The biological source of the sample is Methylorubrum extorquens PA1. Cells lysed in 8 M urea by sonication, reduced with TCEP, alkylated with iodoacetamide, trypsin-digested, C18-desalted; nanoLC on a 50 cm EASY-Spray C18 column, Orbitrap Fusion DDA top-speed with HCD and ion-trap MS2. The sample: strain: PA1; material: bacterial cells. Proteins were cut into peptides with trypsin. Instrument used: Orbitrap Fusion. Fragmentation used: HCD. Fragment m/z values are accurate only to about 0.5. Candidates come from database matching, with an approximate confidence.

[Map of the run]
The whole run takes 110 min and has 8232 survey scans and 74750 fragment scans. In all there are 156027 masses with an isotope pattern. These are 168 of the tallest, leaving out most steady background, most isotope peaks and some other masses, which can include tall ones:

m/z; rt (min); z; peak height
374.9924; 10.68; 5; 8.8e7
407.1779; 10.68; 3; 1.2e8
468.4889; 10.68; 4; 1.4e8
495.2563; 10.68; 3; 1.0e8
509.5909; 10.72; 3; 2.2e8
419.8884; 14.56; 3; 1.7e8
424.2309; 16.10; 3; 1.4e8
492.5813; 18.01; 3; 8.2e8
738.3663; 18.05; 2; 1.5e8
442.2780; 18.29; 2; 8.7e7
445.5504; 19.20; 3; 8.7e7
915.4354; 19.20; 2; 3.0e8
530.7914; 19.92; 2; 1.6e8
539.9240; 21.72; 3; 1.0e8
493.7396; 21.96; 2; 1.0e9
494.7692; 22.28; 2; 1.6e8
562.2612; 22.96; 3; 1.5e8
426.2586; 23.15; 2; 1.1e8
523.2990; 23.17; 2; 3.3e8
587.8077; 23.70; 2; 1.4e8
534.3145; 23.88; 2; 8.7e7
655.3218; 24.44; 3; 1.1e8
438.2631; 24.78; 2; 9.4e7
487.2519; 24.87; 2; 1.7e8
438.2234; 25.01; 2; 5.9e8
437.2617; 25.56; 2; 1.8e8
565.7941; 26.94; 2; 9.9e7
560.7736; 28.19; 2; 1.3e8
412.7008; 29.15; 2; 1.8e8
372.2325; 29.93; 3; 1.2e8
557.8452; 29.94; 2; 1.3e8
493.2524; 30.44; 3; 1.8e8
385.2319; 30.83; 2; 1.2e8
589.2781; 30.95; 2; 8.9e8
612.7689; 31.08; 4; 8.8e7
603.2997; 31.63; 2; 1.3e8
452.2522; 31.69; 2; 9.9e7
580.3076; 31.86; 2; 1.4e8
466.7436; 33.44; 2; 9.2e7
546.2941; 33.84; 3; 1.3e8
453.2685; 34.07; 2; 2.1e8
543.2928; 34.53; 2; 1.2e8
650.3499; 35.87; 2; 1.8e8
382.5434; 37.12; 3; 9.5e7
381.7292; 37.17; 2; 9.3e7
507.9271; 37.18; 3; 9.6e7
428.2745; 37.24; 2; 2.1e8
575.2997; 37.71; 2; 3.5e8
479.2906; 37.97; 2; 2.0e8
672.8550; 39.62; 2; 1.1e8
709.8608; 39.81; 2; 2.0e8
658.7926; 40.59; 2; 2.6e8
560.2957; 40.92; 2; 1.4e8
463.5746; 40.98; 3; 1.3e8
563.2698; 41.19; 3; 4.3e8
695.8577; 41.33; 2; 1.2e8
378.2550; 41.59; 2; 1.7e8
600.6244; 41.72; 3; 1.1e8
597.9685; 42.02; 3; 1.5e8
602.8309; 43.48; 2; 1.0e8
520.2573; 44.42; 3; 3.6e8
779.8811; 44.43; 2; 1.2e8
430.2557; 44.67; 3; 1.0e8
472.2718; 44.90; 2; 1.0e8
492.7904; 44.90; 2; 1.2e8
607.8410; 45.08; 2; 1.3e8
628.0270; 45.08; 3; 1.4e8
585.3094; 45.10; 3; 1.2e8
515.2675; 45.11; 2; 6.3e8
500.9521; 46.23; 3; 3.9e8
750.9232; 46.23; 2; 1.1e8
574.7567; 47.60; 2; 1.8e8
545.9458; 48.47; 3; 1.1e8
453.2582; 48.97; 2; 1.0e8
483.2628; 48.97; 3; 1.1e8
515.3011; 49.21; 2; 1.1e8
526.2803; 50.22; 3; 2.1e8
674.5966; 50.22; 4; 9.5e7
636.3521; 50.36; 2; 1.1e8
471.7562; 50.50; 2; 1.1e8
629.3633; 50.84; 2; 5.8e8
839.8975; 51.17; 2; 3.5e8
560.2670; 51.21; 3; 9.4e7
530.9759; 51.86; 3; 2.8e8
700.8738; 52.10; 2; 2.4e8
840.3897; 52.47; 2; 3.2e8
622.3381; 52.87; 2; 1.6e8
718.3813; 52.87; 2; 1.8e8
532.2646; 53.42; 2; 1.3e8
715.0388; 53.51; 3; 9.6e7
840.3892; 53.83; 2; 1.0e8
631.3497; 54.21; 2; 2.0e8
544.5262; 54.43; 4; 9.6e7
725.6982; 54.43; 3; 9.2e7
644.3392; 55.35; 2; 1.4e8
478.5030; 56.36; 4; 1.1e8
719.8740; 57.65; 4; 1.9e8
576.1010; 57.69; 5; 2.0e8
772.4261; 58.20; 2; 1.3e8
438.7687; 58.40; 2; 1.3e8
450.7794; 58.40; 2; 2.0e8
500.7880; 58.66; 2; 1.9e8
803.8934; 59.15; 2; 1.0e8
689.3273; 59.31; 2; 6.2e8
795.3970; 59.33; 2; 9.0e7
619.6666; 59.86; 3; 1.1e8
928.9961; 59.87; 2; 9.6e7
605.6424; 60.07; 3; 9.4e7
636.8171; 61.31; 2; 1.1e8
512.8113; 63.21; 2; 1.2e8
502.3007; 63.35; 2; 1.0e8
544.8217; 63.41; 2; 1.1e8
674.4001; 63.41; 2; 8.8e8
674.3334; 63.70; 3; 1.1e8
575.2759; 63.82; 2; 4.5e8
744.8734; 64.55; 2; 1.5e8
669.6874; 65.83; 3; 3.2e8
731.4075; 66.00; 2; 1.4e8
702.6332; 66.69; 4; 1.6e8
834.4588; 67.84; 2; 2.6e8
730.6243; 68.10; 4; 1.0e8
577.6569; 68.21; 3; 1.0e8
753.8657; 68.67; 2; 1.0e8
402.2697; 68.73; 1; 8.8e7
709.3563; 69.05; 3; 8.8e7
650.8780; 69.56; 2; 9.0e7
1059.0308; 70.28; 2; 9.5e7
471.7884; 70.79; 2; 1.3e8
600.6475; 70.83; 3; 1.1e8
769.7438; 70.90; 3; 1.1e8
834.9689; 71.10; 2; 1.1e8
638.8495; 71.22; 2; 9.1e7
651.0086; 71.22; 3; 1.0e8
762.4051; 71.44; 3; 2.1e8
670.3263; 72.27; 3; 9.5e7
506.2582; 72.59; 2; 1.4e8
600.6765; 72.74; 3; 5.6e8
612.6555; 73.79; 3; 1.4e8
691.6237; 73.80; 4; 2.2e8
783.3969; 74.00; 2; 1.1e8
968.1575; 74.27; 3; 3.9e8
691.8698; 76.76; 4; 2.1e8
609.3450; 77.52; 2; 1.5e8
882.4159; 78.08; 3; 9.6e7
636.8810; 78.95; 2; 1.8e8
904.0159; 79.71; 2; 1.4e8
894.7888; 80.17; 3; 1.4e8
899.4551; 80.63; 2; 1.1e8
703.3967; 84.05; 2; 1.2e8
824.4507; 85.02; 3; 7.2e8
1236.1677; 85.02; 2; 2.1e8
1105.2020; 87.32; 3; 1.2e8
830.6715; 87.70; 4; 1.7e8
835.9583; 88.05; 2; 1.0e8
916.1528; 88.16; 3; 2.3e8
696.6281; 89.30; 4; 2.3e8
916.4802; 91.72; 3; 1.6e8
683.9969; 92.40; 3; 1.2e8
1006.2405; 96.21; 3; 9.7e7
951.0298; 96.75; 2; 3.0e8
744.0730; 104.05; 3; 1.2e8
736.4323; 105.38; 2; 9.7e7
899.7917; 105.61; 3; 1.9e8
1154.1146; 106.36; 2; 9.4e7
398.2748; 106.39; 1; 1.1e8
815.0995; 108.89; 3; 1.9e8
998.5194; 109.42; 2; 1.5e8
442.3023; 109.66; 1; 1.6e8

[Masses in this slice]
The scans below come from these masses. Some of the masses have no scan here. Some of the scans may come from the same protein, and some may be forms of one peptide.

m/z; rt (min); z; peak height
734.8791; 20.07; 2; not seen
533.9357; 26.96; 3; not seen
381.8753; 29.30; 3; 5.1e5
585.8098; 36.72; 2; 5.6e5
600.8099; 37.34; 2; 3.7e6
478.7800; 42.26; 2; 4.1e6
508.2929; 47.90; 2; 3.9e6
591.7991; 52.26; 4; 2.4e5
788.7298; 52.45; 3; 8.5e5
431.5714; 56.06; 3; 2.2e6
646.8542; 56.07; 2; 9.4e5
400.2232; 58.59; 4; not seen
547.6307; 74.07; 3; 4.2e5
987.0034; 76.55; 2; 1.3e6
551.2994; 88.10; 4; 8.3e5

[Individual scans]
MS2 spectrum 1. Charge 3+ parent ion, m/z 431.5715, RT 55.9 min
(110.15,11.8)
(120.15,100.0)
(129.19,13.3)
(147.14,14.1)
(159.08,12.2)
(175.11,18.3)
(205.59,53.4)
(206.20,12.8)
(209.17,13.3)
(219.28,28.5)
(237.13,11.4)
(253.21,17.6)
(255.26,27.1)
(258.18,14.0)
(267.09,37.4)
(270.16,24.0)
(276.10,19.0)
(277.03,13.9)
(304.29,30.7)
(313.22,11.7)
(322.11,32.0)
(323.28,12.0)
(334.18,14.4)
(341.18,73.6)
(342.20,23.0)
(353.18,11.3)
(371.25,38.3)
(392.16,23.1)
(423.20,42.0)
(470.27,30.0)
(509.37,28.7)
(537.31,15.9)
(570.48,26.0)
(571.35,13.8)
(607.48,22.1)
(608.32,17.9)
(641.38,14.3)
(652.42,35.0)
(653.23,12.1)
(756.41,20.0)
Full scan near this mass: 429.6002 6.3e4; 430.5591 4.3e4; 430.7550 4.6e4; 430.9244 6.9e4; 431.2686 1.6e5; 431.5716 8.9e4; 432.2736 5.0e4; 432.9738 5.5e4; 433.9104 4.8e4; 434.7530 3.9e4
Candidates:
- LRAPVDAFFEK | 0.99
Source protein: Glycine--tRNA ligase beta subunit (glyS, B7KUK7, Methylorubrum extorquens)
Peak assignments:
y1: 147.14
y2: 276.10
y3: 423.20
y5: 641.38
y6: 756.41
b2: 270.16
b3: 341.18
b5: 537.31
b6: 652.42
b9++: 509.37
b7-H2O++: 353.18
a3: 313.22
immonium F: 120.15
b6 13C: 653.23

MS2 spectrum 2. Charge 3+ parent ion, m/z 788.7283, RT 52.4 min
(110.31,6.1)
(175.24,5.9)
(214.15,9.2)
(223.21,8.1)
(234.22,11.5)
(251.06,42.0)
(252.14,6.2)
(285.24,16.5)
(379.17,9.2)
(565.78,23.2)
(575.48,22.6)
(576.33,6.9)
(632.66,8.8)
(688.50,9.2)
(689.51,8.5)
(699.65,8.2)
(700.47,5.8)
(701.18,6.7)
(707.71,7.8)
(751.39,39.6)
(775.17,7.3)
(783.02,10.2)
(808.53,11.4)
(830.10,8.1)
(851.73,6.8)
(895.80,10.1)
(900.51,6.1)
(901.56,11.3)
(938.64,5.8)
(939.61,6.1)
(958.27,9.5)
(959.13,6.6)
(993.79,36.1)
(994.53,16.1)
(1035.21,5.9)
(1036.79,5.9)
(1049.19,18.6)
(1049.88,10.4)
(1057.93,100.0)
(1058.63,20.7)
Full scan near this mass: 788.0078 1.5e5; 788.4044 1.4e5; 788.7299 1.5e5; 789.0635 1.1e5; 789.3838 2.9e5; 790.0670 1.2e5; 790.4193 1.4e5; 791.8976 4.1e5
Candidates:
- LHQATRPGESADYSYLGPVFR | 0.99
Source protein: ATP phosphoribosyltransferase regulatory subunit (KEC54_08665, A0AAX3WJA5, Methylorubrum extorquens)
Peak assignments:
y1: 175.24
y5: 575.48
y6: 688.50
y7: 851.73
y8: 938.64
y17++: 958.27
y18++: 993.79
y19++: 1057.93
y20+++: 751.39
b2: 251.06
b3: 379.17
b12++: 632.66
b16++: 895.80
b11-H2O++: 565.78
a2: 223.21
precursor-H2O+++: 783.02
immonium H: 110.31
y5 13C: 576.33

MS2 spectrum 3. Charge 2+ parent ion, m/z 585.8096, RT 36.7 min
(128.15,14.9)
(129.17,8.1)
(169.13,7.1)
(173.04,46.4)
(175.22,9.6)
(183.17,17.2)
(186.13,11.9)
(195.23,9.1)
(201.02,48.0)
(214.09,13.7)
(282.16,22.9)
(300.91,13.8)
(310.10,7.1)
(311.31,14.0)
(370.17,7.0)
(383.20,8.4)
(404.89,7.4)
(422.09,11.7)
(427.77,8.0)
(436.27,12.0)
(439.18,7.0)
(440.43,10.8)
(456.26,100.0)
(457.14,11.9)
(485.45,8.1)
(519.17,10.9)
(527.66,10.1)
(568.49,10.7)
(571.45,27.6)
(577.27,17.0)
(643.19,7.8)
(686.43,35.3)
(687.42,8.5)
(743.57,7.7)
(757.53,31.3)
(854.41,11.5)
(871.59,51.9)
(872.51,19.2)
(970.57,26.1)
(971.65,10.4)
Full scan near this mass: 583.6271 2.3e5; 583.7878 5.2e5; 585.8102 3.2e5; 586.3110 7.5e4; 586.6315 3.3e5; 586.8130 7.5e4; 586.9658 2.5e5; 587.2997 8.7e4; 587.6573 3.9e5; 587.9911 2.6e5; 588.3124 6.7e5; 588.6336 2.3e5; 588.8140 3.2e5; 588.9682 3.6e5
Candidates:
- VTVNADDPALR | 0.99
Source protein: Glycine--tRNA ligase beta subunit (glyS, B7KUK7, Methylorubrum extorquens)
Peak assignments:
y1: 175.22
y4: 456.26
y5: 571.45
y6: 686.43
y7: 757.53
y8: 871.59
y8++: 436.27
y9: 970.57
b2: 201.02
b5: 485.45
y4-NH3: 439.18
y7-H2O++: 370.17
y8-NH3: 854.41
b2-H2O: 183.17
b3-H2O: 282.16
a2: 173.04
y4 13C: 457.14
y6 13C: 687.42
y8 13C: 872.51
y9 13C: 971.65

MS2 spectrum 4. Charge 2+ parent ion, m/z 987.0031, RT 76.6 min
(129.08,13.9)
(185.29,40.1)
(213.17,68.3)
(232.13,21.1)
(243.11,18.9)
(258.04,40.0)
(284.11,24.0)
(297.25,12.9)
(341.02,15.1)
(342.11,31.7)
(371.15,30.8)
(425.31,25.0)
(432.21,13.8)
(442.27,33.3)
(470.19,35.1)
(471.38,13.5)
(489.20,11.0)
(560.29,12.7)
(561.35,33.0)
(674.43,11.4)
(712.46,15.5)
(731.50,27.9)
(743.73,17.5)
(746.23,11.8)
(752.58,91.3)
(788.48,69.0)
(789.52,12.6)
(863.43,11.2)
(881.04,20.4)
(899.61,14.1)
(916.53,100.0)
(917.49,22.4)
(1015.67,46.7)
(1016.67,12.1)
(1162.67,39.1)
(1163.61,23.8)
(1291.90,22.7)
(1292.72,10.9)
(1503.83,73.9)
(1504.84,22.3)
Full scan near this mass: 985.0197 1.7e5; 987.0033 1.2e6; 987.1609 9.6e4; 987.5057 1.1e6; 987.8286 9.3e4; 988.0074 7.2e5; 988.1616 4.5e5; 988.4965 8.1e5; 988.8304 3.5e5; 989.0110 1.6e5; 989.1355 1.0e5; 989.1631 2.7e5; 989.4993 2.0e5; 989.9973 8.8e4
Candidates:
- LVAGEPDEFVQGGIESIGR | 0.99
Source protein: ATP phosphoribosyltransferase regulatory subunit (KEC54_08665, A0AAX3WJA5, Methylorubrum extorquens)
Peak assignments:
y2: 232.13
y4: 432.21
y5: 561.35
y6: 674.43
y7: 731.50
y8: 788.48
y9: 916.53
y10: 1015.67
y11: 1162.67
y12: 1291.90
y14: 1503.83
y14++: 752.58
y17++: 881.04
b2: 213.17
b3: 284.11
b5: 470.19
a2: 185.29
a5: 442.27
b5 13C: 471.38
y8 13C: 789.52
y9 13C: 917.49
y10 13C: 1016.67
y11 13C: 1163.61
y12 13C: 1292.72
y14 13C: 1504.84

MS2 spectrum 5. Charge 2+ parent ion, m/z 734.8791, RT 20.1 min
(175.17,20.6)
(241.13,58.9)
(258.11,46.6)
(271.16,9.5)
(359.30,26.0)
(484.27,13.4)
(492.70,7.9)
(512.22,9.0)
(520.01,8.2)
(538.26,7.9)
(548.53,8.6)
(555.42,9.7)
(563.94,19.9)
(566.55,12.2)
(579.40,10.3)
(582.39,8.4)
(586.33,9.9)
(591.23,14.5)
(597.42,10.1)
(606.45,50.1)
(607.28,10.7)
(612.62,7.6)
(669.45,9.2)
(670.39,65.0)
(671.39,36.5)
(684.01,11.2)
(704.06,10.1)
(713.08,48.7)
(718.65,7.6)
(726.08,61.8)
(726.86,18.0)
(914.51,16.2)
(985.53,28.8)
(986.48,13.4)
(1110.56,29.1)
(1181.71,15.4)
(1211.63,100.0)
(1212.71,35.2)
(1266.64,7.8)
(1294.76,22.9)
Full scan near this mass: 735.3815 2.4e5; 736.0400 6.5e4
Candidates:
- TRPEAGGPSGAEALR | 0.99
Source protein: ATP phosphoribosyltransferase regulatory subunit (KEC54_08665, A0AAX3WJA5, Methylorubrum extorquens)
Peak assignments:
y1: 175.17
y3: 359.30
y10: 914.51
y11: 985.53
y13: 1211.63
y13++: 606.45
b2: 258.11
b4: 484.27
b5: 555.42
b7: 669.45
b12: 1110.56
b13: 1181.71
b14: 1294.76
y2-NH3: 271.16
y13-H2O++: 597.42
b2-NH3: 241.13
b5-NH3: 538.26
a14: 1266.64
precursor-H2O++: 726.08
y11 13C: 986.48
y13 13C: 1212.71

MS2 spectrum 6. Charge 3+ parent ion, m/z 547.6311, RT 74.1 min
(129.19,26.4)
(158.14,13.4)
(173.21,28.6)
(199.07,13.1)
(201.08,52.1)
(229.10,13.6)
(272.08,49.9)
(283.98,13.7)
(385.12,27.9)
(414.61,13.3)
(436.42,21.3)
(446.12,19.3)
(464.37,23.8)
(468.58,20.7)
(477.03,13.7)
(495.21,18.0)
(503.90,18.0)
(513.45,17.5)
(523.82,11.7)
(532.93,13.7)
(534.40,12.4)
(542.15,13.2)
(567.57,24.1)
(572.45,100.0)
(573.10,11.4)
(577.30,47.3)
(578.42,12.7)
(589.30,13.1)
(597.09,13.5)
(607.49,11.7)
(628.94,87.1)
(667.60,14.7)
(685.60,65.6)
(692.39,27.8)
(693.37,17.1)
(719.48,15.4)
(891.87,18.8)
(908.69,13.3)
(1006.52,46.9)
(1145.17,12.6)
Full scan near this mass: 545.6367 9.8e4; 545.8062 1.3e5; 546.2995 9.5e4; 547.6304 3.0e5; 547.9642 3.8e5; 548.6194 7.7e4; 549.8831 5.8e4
Candidates:
- (+43.01)-DIILHDAKDLAFAR | 0.80
- something unlisted | 0.20
Source protein: Glycine--tRNA ligase beta subunit (glyS, B7KUK7, Methylorubrum extorquens), if the peptide is right
Peak assignments:
y4: 464.37
y5: 577.30
y6: 692.39
y9: 1006.52
y9++: 503.90
y10++: 572.45
y11++: 628.94
y12++: 685.60
b2: 272.08
b3: 385.12
b9++: 532.93
b10++: 589.30
y1-NH3: 158.14
y2-NH3: 229.10
b9-H2O++: 523.82
y5 13C: 578.42

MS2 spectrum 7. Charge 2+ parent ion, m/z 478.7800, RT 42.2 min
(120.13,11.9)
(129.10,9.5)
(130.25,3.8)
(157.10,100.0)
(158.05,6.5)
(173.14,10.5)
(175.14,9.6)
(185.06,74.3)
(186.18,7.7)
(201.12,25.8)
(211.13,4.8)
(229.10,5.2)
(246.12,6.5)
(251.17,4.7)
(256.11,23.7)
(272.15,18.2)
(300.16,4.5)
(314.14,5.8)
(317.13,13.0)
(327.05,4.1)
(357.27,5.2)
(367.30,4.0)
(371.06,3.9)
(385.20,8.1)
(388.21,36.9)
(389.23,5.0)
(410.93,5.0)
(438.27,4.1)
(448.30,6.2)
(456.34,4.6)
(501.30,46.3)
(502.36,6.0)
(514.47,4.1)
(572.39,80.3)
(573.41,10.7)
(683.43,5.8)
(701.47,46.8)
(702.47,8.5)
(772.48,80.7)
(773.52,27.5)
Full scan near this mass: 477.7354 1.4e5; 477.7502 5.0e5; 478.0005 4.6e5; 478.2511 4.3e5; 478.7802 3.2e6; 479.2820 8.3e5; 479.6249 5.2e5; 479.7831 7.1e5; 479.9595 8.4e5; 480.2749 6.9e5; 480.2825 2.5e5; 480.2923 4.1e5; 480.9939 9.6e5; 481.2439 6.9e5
Candidates:
- ALAEALAAAR | 0.99
Source protein: Glycine--tRNA ligase beta subunit (glyS, B7KUK7, Methylorubrum extorquens)
Peak assignments:
y1: 175.14
y2: 246.12
y3: 317.13
y4: 388.21
y5: 501.30
y5++: 251.17
y6: 572.39
y7: 701.47
y8: 772.48
b2: 185.06
b3: 256.11
b4: 385.20
b5: 456.34
y2-NH3: 229.10
y3-NH3: 300.16
b4-H2O: 367.30
b5-H2O: 438.27
a4: 357.27
a2 or y1-H2O: 157.10
y4 13C: 389.23
y5 13C: 502.36
y6 13C: 573.41
y7 13C: 702.47
y8 13C: 773.52

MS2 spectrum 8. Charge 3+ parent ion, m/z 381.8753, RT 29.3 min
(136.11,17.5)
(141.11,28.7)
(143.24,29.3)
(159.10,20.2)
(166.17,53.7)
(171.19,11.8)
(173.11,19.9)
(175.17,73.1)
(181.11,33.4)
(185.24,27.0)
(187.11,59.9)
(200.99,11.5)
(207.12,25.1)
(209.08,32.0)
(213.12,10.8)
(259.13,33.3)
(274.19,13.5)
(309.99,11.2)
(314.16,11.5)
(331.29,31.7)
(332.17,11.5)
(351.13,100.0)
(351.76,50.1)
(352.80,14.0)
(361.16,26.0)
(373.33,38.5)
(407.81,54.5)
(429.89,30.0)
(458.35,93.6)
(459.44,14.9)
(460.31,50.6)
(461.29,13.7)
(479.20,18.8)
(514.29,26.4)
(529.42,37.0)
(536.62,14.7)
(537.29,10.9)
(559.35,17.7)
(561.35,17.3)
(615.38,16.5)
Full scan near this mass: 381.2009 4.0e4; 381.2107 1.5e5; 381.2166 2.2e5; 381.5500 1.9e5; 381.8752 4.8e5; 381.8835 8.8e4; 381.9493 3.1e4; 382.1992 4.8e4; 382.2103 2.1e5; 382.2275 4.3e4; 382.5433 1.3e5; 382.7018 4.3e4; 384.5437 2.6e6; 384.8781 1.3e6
Candidates:
- ADVILDADRR | 0.99
Source protein: Glycine--tRNA ligase beta subunit (glyS, B7KUK7, Methylorubrum extorquens)
Peak assignments:
y1: 175.17
y2: 331.29
y2++: 166.17
y6++: 373.33
y7++: 429.89
y8++: 479.20
b2: 187.11
a2: 159.10

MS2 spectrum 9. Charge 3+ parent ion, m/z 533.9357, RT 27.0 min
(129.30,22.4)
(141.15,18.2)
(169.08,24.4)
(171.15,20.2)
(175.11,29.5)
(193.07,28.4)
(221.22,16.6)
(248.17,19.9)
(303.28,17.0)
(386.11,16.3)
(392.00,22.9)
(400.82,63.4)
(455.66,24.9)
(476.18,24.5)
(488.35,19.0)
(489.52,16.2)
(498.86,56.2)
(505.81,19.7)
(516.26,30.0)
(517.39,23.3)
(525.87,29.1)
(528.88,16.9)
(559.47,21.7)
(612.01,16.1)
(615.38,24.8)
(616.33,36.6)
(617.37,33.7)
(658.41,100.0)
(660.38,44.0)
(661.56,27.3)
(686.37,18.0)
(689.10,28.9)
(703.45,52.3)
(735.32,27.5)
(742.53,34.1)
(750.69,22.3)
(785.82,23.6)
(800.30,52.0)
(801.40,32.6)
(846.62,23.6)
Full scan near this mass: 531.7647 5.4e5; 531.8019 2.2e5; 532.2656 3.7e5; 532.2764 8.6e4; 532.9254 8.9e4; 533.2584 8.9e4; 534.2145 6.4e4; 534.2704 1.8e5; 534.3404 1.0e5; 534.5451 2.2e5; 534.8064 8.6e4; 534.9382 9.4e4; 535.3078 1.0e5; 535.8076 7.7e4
Compared with scan 5, the neutral mass is about 131.04 Da heavier. The peaks in common include scan 5's y1. Shifted by that mass: scan 5's b4 to 615.38 (b5 here), b5 to 686.37 (b6 here).
Candidates:
- MTRPEAGGPSGAEALR | 0.99
Source protein: ATP phosphoribosyltransferase regulatory subunit (KEC54_08665, A0AAX3WJA5, Methylorubrum extorquens)
Peak assignments:
y1: 175.11
y4: 488.35
y5: 559.47
y6: 616.33
y7: 703.45
y15++: 735.32
b5: 615.38
b6: 686.37
y8++ or b8++: 400.82
b8 or y8: 800.30

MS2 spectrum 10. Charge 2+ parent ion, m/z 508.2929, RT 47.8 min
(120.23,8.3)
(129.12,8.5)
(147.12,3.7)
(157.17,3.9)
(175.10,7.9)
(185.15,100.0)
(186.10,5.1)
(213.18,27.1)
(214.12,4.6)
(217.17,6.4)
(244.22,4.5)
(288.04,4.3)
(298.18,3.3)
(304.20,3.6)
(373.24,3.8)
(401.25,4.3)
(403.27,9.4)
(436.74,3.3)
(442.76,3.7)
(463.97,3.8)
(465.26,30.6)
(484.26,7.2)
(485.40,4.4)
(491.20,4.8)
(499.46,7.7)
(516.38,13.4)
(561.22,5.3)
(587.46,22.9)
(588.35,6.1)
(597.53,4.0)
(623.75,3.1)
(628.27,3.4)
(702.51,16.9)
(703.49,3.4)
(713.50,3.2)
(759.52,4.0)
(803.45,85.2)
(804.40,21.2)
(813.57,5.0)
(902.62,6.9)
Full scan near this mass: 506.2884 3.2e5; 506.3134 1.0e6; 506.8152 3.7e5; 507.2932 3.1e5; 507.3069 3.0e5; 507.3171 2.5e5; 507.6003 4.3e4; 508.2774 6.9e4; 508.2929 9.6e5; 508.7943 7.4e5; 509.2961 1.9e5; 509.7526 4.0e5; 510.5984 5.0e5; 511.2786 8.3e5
Candidates:
- LVTDALVER | 0.99
Source protein: Glycine--tRNA ligase beta subunit (glyS, B7KUK7, Methylorubrum extorquens)
Peak assignments:
y1: 175.10
y2: 304.20
y3: 403.27
y4: 516.38
y5: 587.46
y6: 702.51
y7: 803.45
y8: 902.62
b2: 213.18
y1-H2O: 157.17
a2: 185.15
a4: 401.25
a8: 813.57
y5 13C: 588.35
y6 13C: 703.49
y7 13C: 804.40

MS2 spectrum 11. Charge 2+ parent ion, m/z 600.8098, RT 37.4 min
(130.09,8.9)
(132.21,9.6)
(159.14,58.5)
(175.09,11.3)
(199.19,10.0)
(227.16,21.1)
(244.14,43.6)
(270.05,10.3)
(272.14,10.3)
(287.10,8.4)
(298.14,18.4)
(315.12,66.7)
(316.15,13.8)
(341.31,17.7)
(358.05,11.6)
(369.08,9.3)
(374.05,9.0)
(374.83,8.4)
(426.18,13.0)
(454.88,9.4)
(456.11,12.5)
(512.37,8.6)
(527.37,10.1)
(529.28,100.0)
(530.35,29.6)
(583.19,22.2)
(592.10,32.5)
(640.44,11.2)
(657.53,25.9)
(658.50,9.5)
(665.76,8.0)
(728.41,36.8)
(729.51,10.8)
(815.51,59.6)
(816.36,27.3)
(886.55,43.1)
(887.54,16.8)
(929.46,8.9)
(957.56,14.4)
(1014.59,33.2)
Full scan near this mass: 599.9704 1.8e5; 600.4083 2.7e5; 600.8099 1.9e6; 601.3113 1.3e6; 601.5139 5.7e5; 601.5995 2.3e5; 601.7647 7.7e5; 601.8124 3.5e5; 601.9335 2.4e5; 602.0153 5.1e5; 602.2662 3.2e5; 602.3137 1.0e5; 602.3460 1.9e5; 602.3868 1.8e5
Candidates:
- WGAASAQPGSLR | 0.99
Source protein: Glycine--tRNA ligase beta subunit (glyS, B7KUK7, Methylorubrum extorquens)
Peak assignments:
y1: 175.09
y5: 529.28
y6: 657.53
y7: 728.41
y8: 815.51
y9: 886.55
y10: 957.56
y11: 1014.59
b2: 244.14
b3: 315.12
y5-NH3: 512.37
b2-NH3: 227.16
b3-NH3: 298.14
a3: 287.10
precursor-H2O++: 592.10
y5 13C: 530.35
y6 13C: 658.50
y7 13C: 729.51
y8 13C: 816.36
y9 13C: 887.54

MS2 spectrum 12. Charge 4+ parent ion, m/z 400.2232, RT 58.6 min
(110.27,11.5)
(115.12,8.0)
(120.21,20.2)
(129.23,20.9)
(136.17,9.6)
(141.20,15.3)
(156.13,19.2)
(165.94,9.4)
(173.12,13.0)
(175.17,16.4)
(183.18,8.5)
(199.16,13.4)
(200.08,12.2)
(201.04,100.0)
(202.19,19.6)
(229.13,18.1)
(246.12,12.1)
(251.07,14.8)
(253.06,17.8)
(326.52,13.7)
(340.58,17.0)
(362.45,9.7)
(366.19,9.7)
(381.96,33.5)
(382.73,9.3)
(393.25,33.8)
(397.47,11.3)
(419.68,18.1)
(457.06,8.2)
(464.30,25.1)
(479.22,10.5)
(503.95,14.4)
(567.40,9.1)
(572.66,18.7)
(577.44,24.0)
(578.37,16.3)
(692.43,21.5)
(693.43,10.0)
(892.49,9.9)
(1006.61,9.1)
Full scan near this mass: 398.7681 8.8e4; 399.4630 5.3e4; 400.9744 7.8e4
Candidates:
- DIILHDAKDLAFAR | 0.99
Source protein: Glycine--tRNA ligase beta subunit (glyS, B7KUK7, Methylorubrum extorquens)
Peak assignments:
y1: 175.17
y2: 246.12
y3: 393.25
y4: 464.30
y5: 577.44
y6: 692.43
y9: 1006.61
y9++: 503.95
y10++: 572.66
y10+++: 381.96
y11+++: 419.68
b2: 229.13
b2++: 115.12
a2: 201.04
immonium F: 120.21
y6 13C: 693.43

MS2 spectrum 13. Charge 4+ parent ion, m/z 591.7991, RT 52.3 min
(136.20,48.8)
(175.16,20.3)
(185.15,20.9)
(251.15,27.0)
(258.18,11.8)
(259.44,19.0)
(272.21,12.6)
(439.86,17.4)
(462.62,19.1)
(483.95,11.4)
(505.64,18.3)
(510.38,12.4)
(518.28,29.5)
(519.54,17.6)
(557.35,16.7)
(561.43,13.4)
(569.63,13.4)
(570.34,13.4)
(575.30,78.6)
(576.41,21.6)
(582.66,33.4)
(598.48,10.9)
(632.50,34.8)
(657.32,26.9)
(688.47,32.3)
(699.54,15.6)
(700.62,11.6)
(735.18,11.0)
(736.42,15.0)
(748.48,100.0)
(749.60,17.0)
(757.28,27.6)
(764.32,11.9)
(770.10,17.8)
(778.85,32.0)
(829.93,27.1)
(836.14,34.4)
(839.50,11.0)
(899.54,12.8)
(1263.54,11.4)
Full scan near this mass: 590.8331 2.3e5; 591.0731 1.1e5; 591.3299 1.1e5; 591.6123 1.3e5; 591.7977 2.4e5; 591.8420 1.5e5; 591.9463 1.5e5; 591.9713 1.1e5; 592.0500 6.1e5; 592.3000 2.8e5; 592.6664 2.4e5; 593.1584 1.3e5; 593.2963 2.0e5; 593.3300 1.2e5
The same neutral mass as scan 2, in a different charge state and at about the same time. The peaks in common include that scan's b2, b12++, y1, y5 and y6.
Candidates:
- LHQATRPGESADYSYLGPVFR | 0.90
Source protein: ATP phosphoribosyltransferase regulatory subunit (KEC54_08665, A0AAX3WJA5, Methylorubrum extorquens)
Peak assignments:
y1: 175.16
y4: 518.28
y5: 575.30
y6: 688.47
b2: 251.15
b12: 1263.54
b12++: 632.50
b14++: 757.28
y5-H2O: 557.35
b14-H2O++: 748.48
immonium Y: 136.20
y5 13C: 576.41

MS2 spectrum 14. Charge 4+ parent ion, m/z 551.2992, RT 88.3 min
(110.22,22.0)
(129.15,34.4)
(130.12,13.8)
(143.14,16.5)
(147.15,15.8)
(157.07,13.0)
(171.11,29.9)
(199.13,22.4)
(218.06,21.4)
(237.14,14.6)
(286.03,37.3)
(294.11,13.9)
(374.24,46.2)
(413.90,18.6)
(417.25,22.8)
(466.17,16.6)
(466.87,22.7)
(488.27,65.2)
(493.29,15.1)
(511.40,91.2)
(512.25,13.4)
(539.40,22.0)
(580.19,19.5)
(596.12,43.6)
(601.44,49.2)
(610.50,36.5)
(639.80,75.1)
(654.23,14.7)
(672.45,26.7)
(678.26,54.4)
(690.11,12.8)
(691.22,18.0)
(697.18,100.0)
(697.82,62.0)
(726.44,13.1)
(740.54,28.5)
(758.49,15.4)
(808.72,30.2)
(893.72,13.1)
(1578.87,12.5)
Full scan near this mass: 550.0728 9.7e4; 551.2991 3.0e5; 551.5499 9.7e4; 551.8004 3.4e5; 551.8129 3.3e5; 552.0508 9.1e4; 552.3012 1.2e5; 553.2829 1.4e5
Candidates:
- LGDMGLTHAFLDALHVPPVAK | 0.99
Source protein: ATP phosphoribosyltransferase regulatory subunit (KEC54_08665, A0AAX3WJA5, Methylorubrum extorquens)
Peak assignments:
y1: 147.15
y2: 218.06
y5: 511.40
y6: 610.50
y7++: 374.24
y9++: 466.17
y11++: 580.19
y12++: 654.23
y15++: 808.72
y15+++: 539.40
y17++: 893.72
y17+++: 596.12
y18+++: 639.80
y19+++: 678.26
y20+++: 697.18
b2: 171.11
b3: 286.03
b4: 417.25
b6++: 294.11
y1-H2O: 129.15
y5-H2O: 493.29
y20-H2O+++: 691.22
a2: 143.14
immonium H: 110.22
y5 13C: 512.25

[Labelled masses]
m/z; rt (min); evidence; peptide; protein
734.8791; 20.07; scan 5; TRPEAGGPSGAEALR; ATP phosphoribosyltransferase regulatory subunit (A0AAX3WJA5)
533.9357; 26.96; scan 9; MTRPEAGGPSGAEALR; ATP phosphoribosyltransferase regulatory subunit (A0AAX3WJA5)
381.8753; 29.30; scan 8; ADVILDADRR; glyS
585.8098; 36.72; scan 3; VTVNADDPALR; glyS
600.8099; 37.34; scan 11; WGAASAQPGSLR; glyS
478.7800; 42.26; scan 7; ALAEALAAAR; glyS
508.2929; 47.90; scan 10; LVTDALVER; glyS
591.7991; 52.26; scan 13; LHQATRPGESADYSYLGPVFR; ATP phosphoribosyltransferase regulatory subunit (A0AAX3WJA5)
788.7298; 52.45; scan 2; LHQATRPGESADYSYLGPVFR; ATP phosphoribosyltransferase regulatory subunit (A0AAX3WJA5)
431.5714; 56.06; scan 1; LRAPVDAFFEK; glyS
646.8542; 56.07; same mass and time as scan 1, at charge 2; LRAPVDAFFEK; glyS
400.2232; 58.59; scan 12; DIILHDAKDLAFAR; glyS
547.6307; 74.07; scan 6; (+43.01)-DIILHDAKDLAFAR (uncertain); glyS, if the peptide is right
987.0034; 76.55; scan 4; LVAGEPDEFVQGGIESIGR; ATP phosphoribosyltransferase regulatory subunit (A0AAX3WJA5)
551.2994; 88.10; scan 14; LGDMGLTHAFLDALHVPPVAK; ATP phosphoribosyltransferase regulatory subunit (A0AAX3WJA5)

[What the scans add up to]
- Scans 1, 3, 7, 8, 10, 11 and 12: 7 peptides of Glycine--tRNA ligase beta subunit (glyS, B7KUK7, Methylorubrum extorquens). These scans cover residues 28-36, 143-154, 215-224, 226-239, 619-628 and 650-671 of its 696 residues. Scan 6 may belong here too.
- Scans 2, 4, 5, 9, 13 and 14: 5 peptides of ATP phosphoribosyltransferase regulatory subunit (KEC54_08665, A0AAX3WJA5, Methylorubrum extorquens). These scans cover residues 1-16, 79-118 and 148-168 of its 387 residues.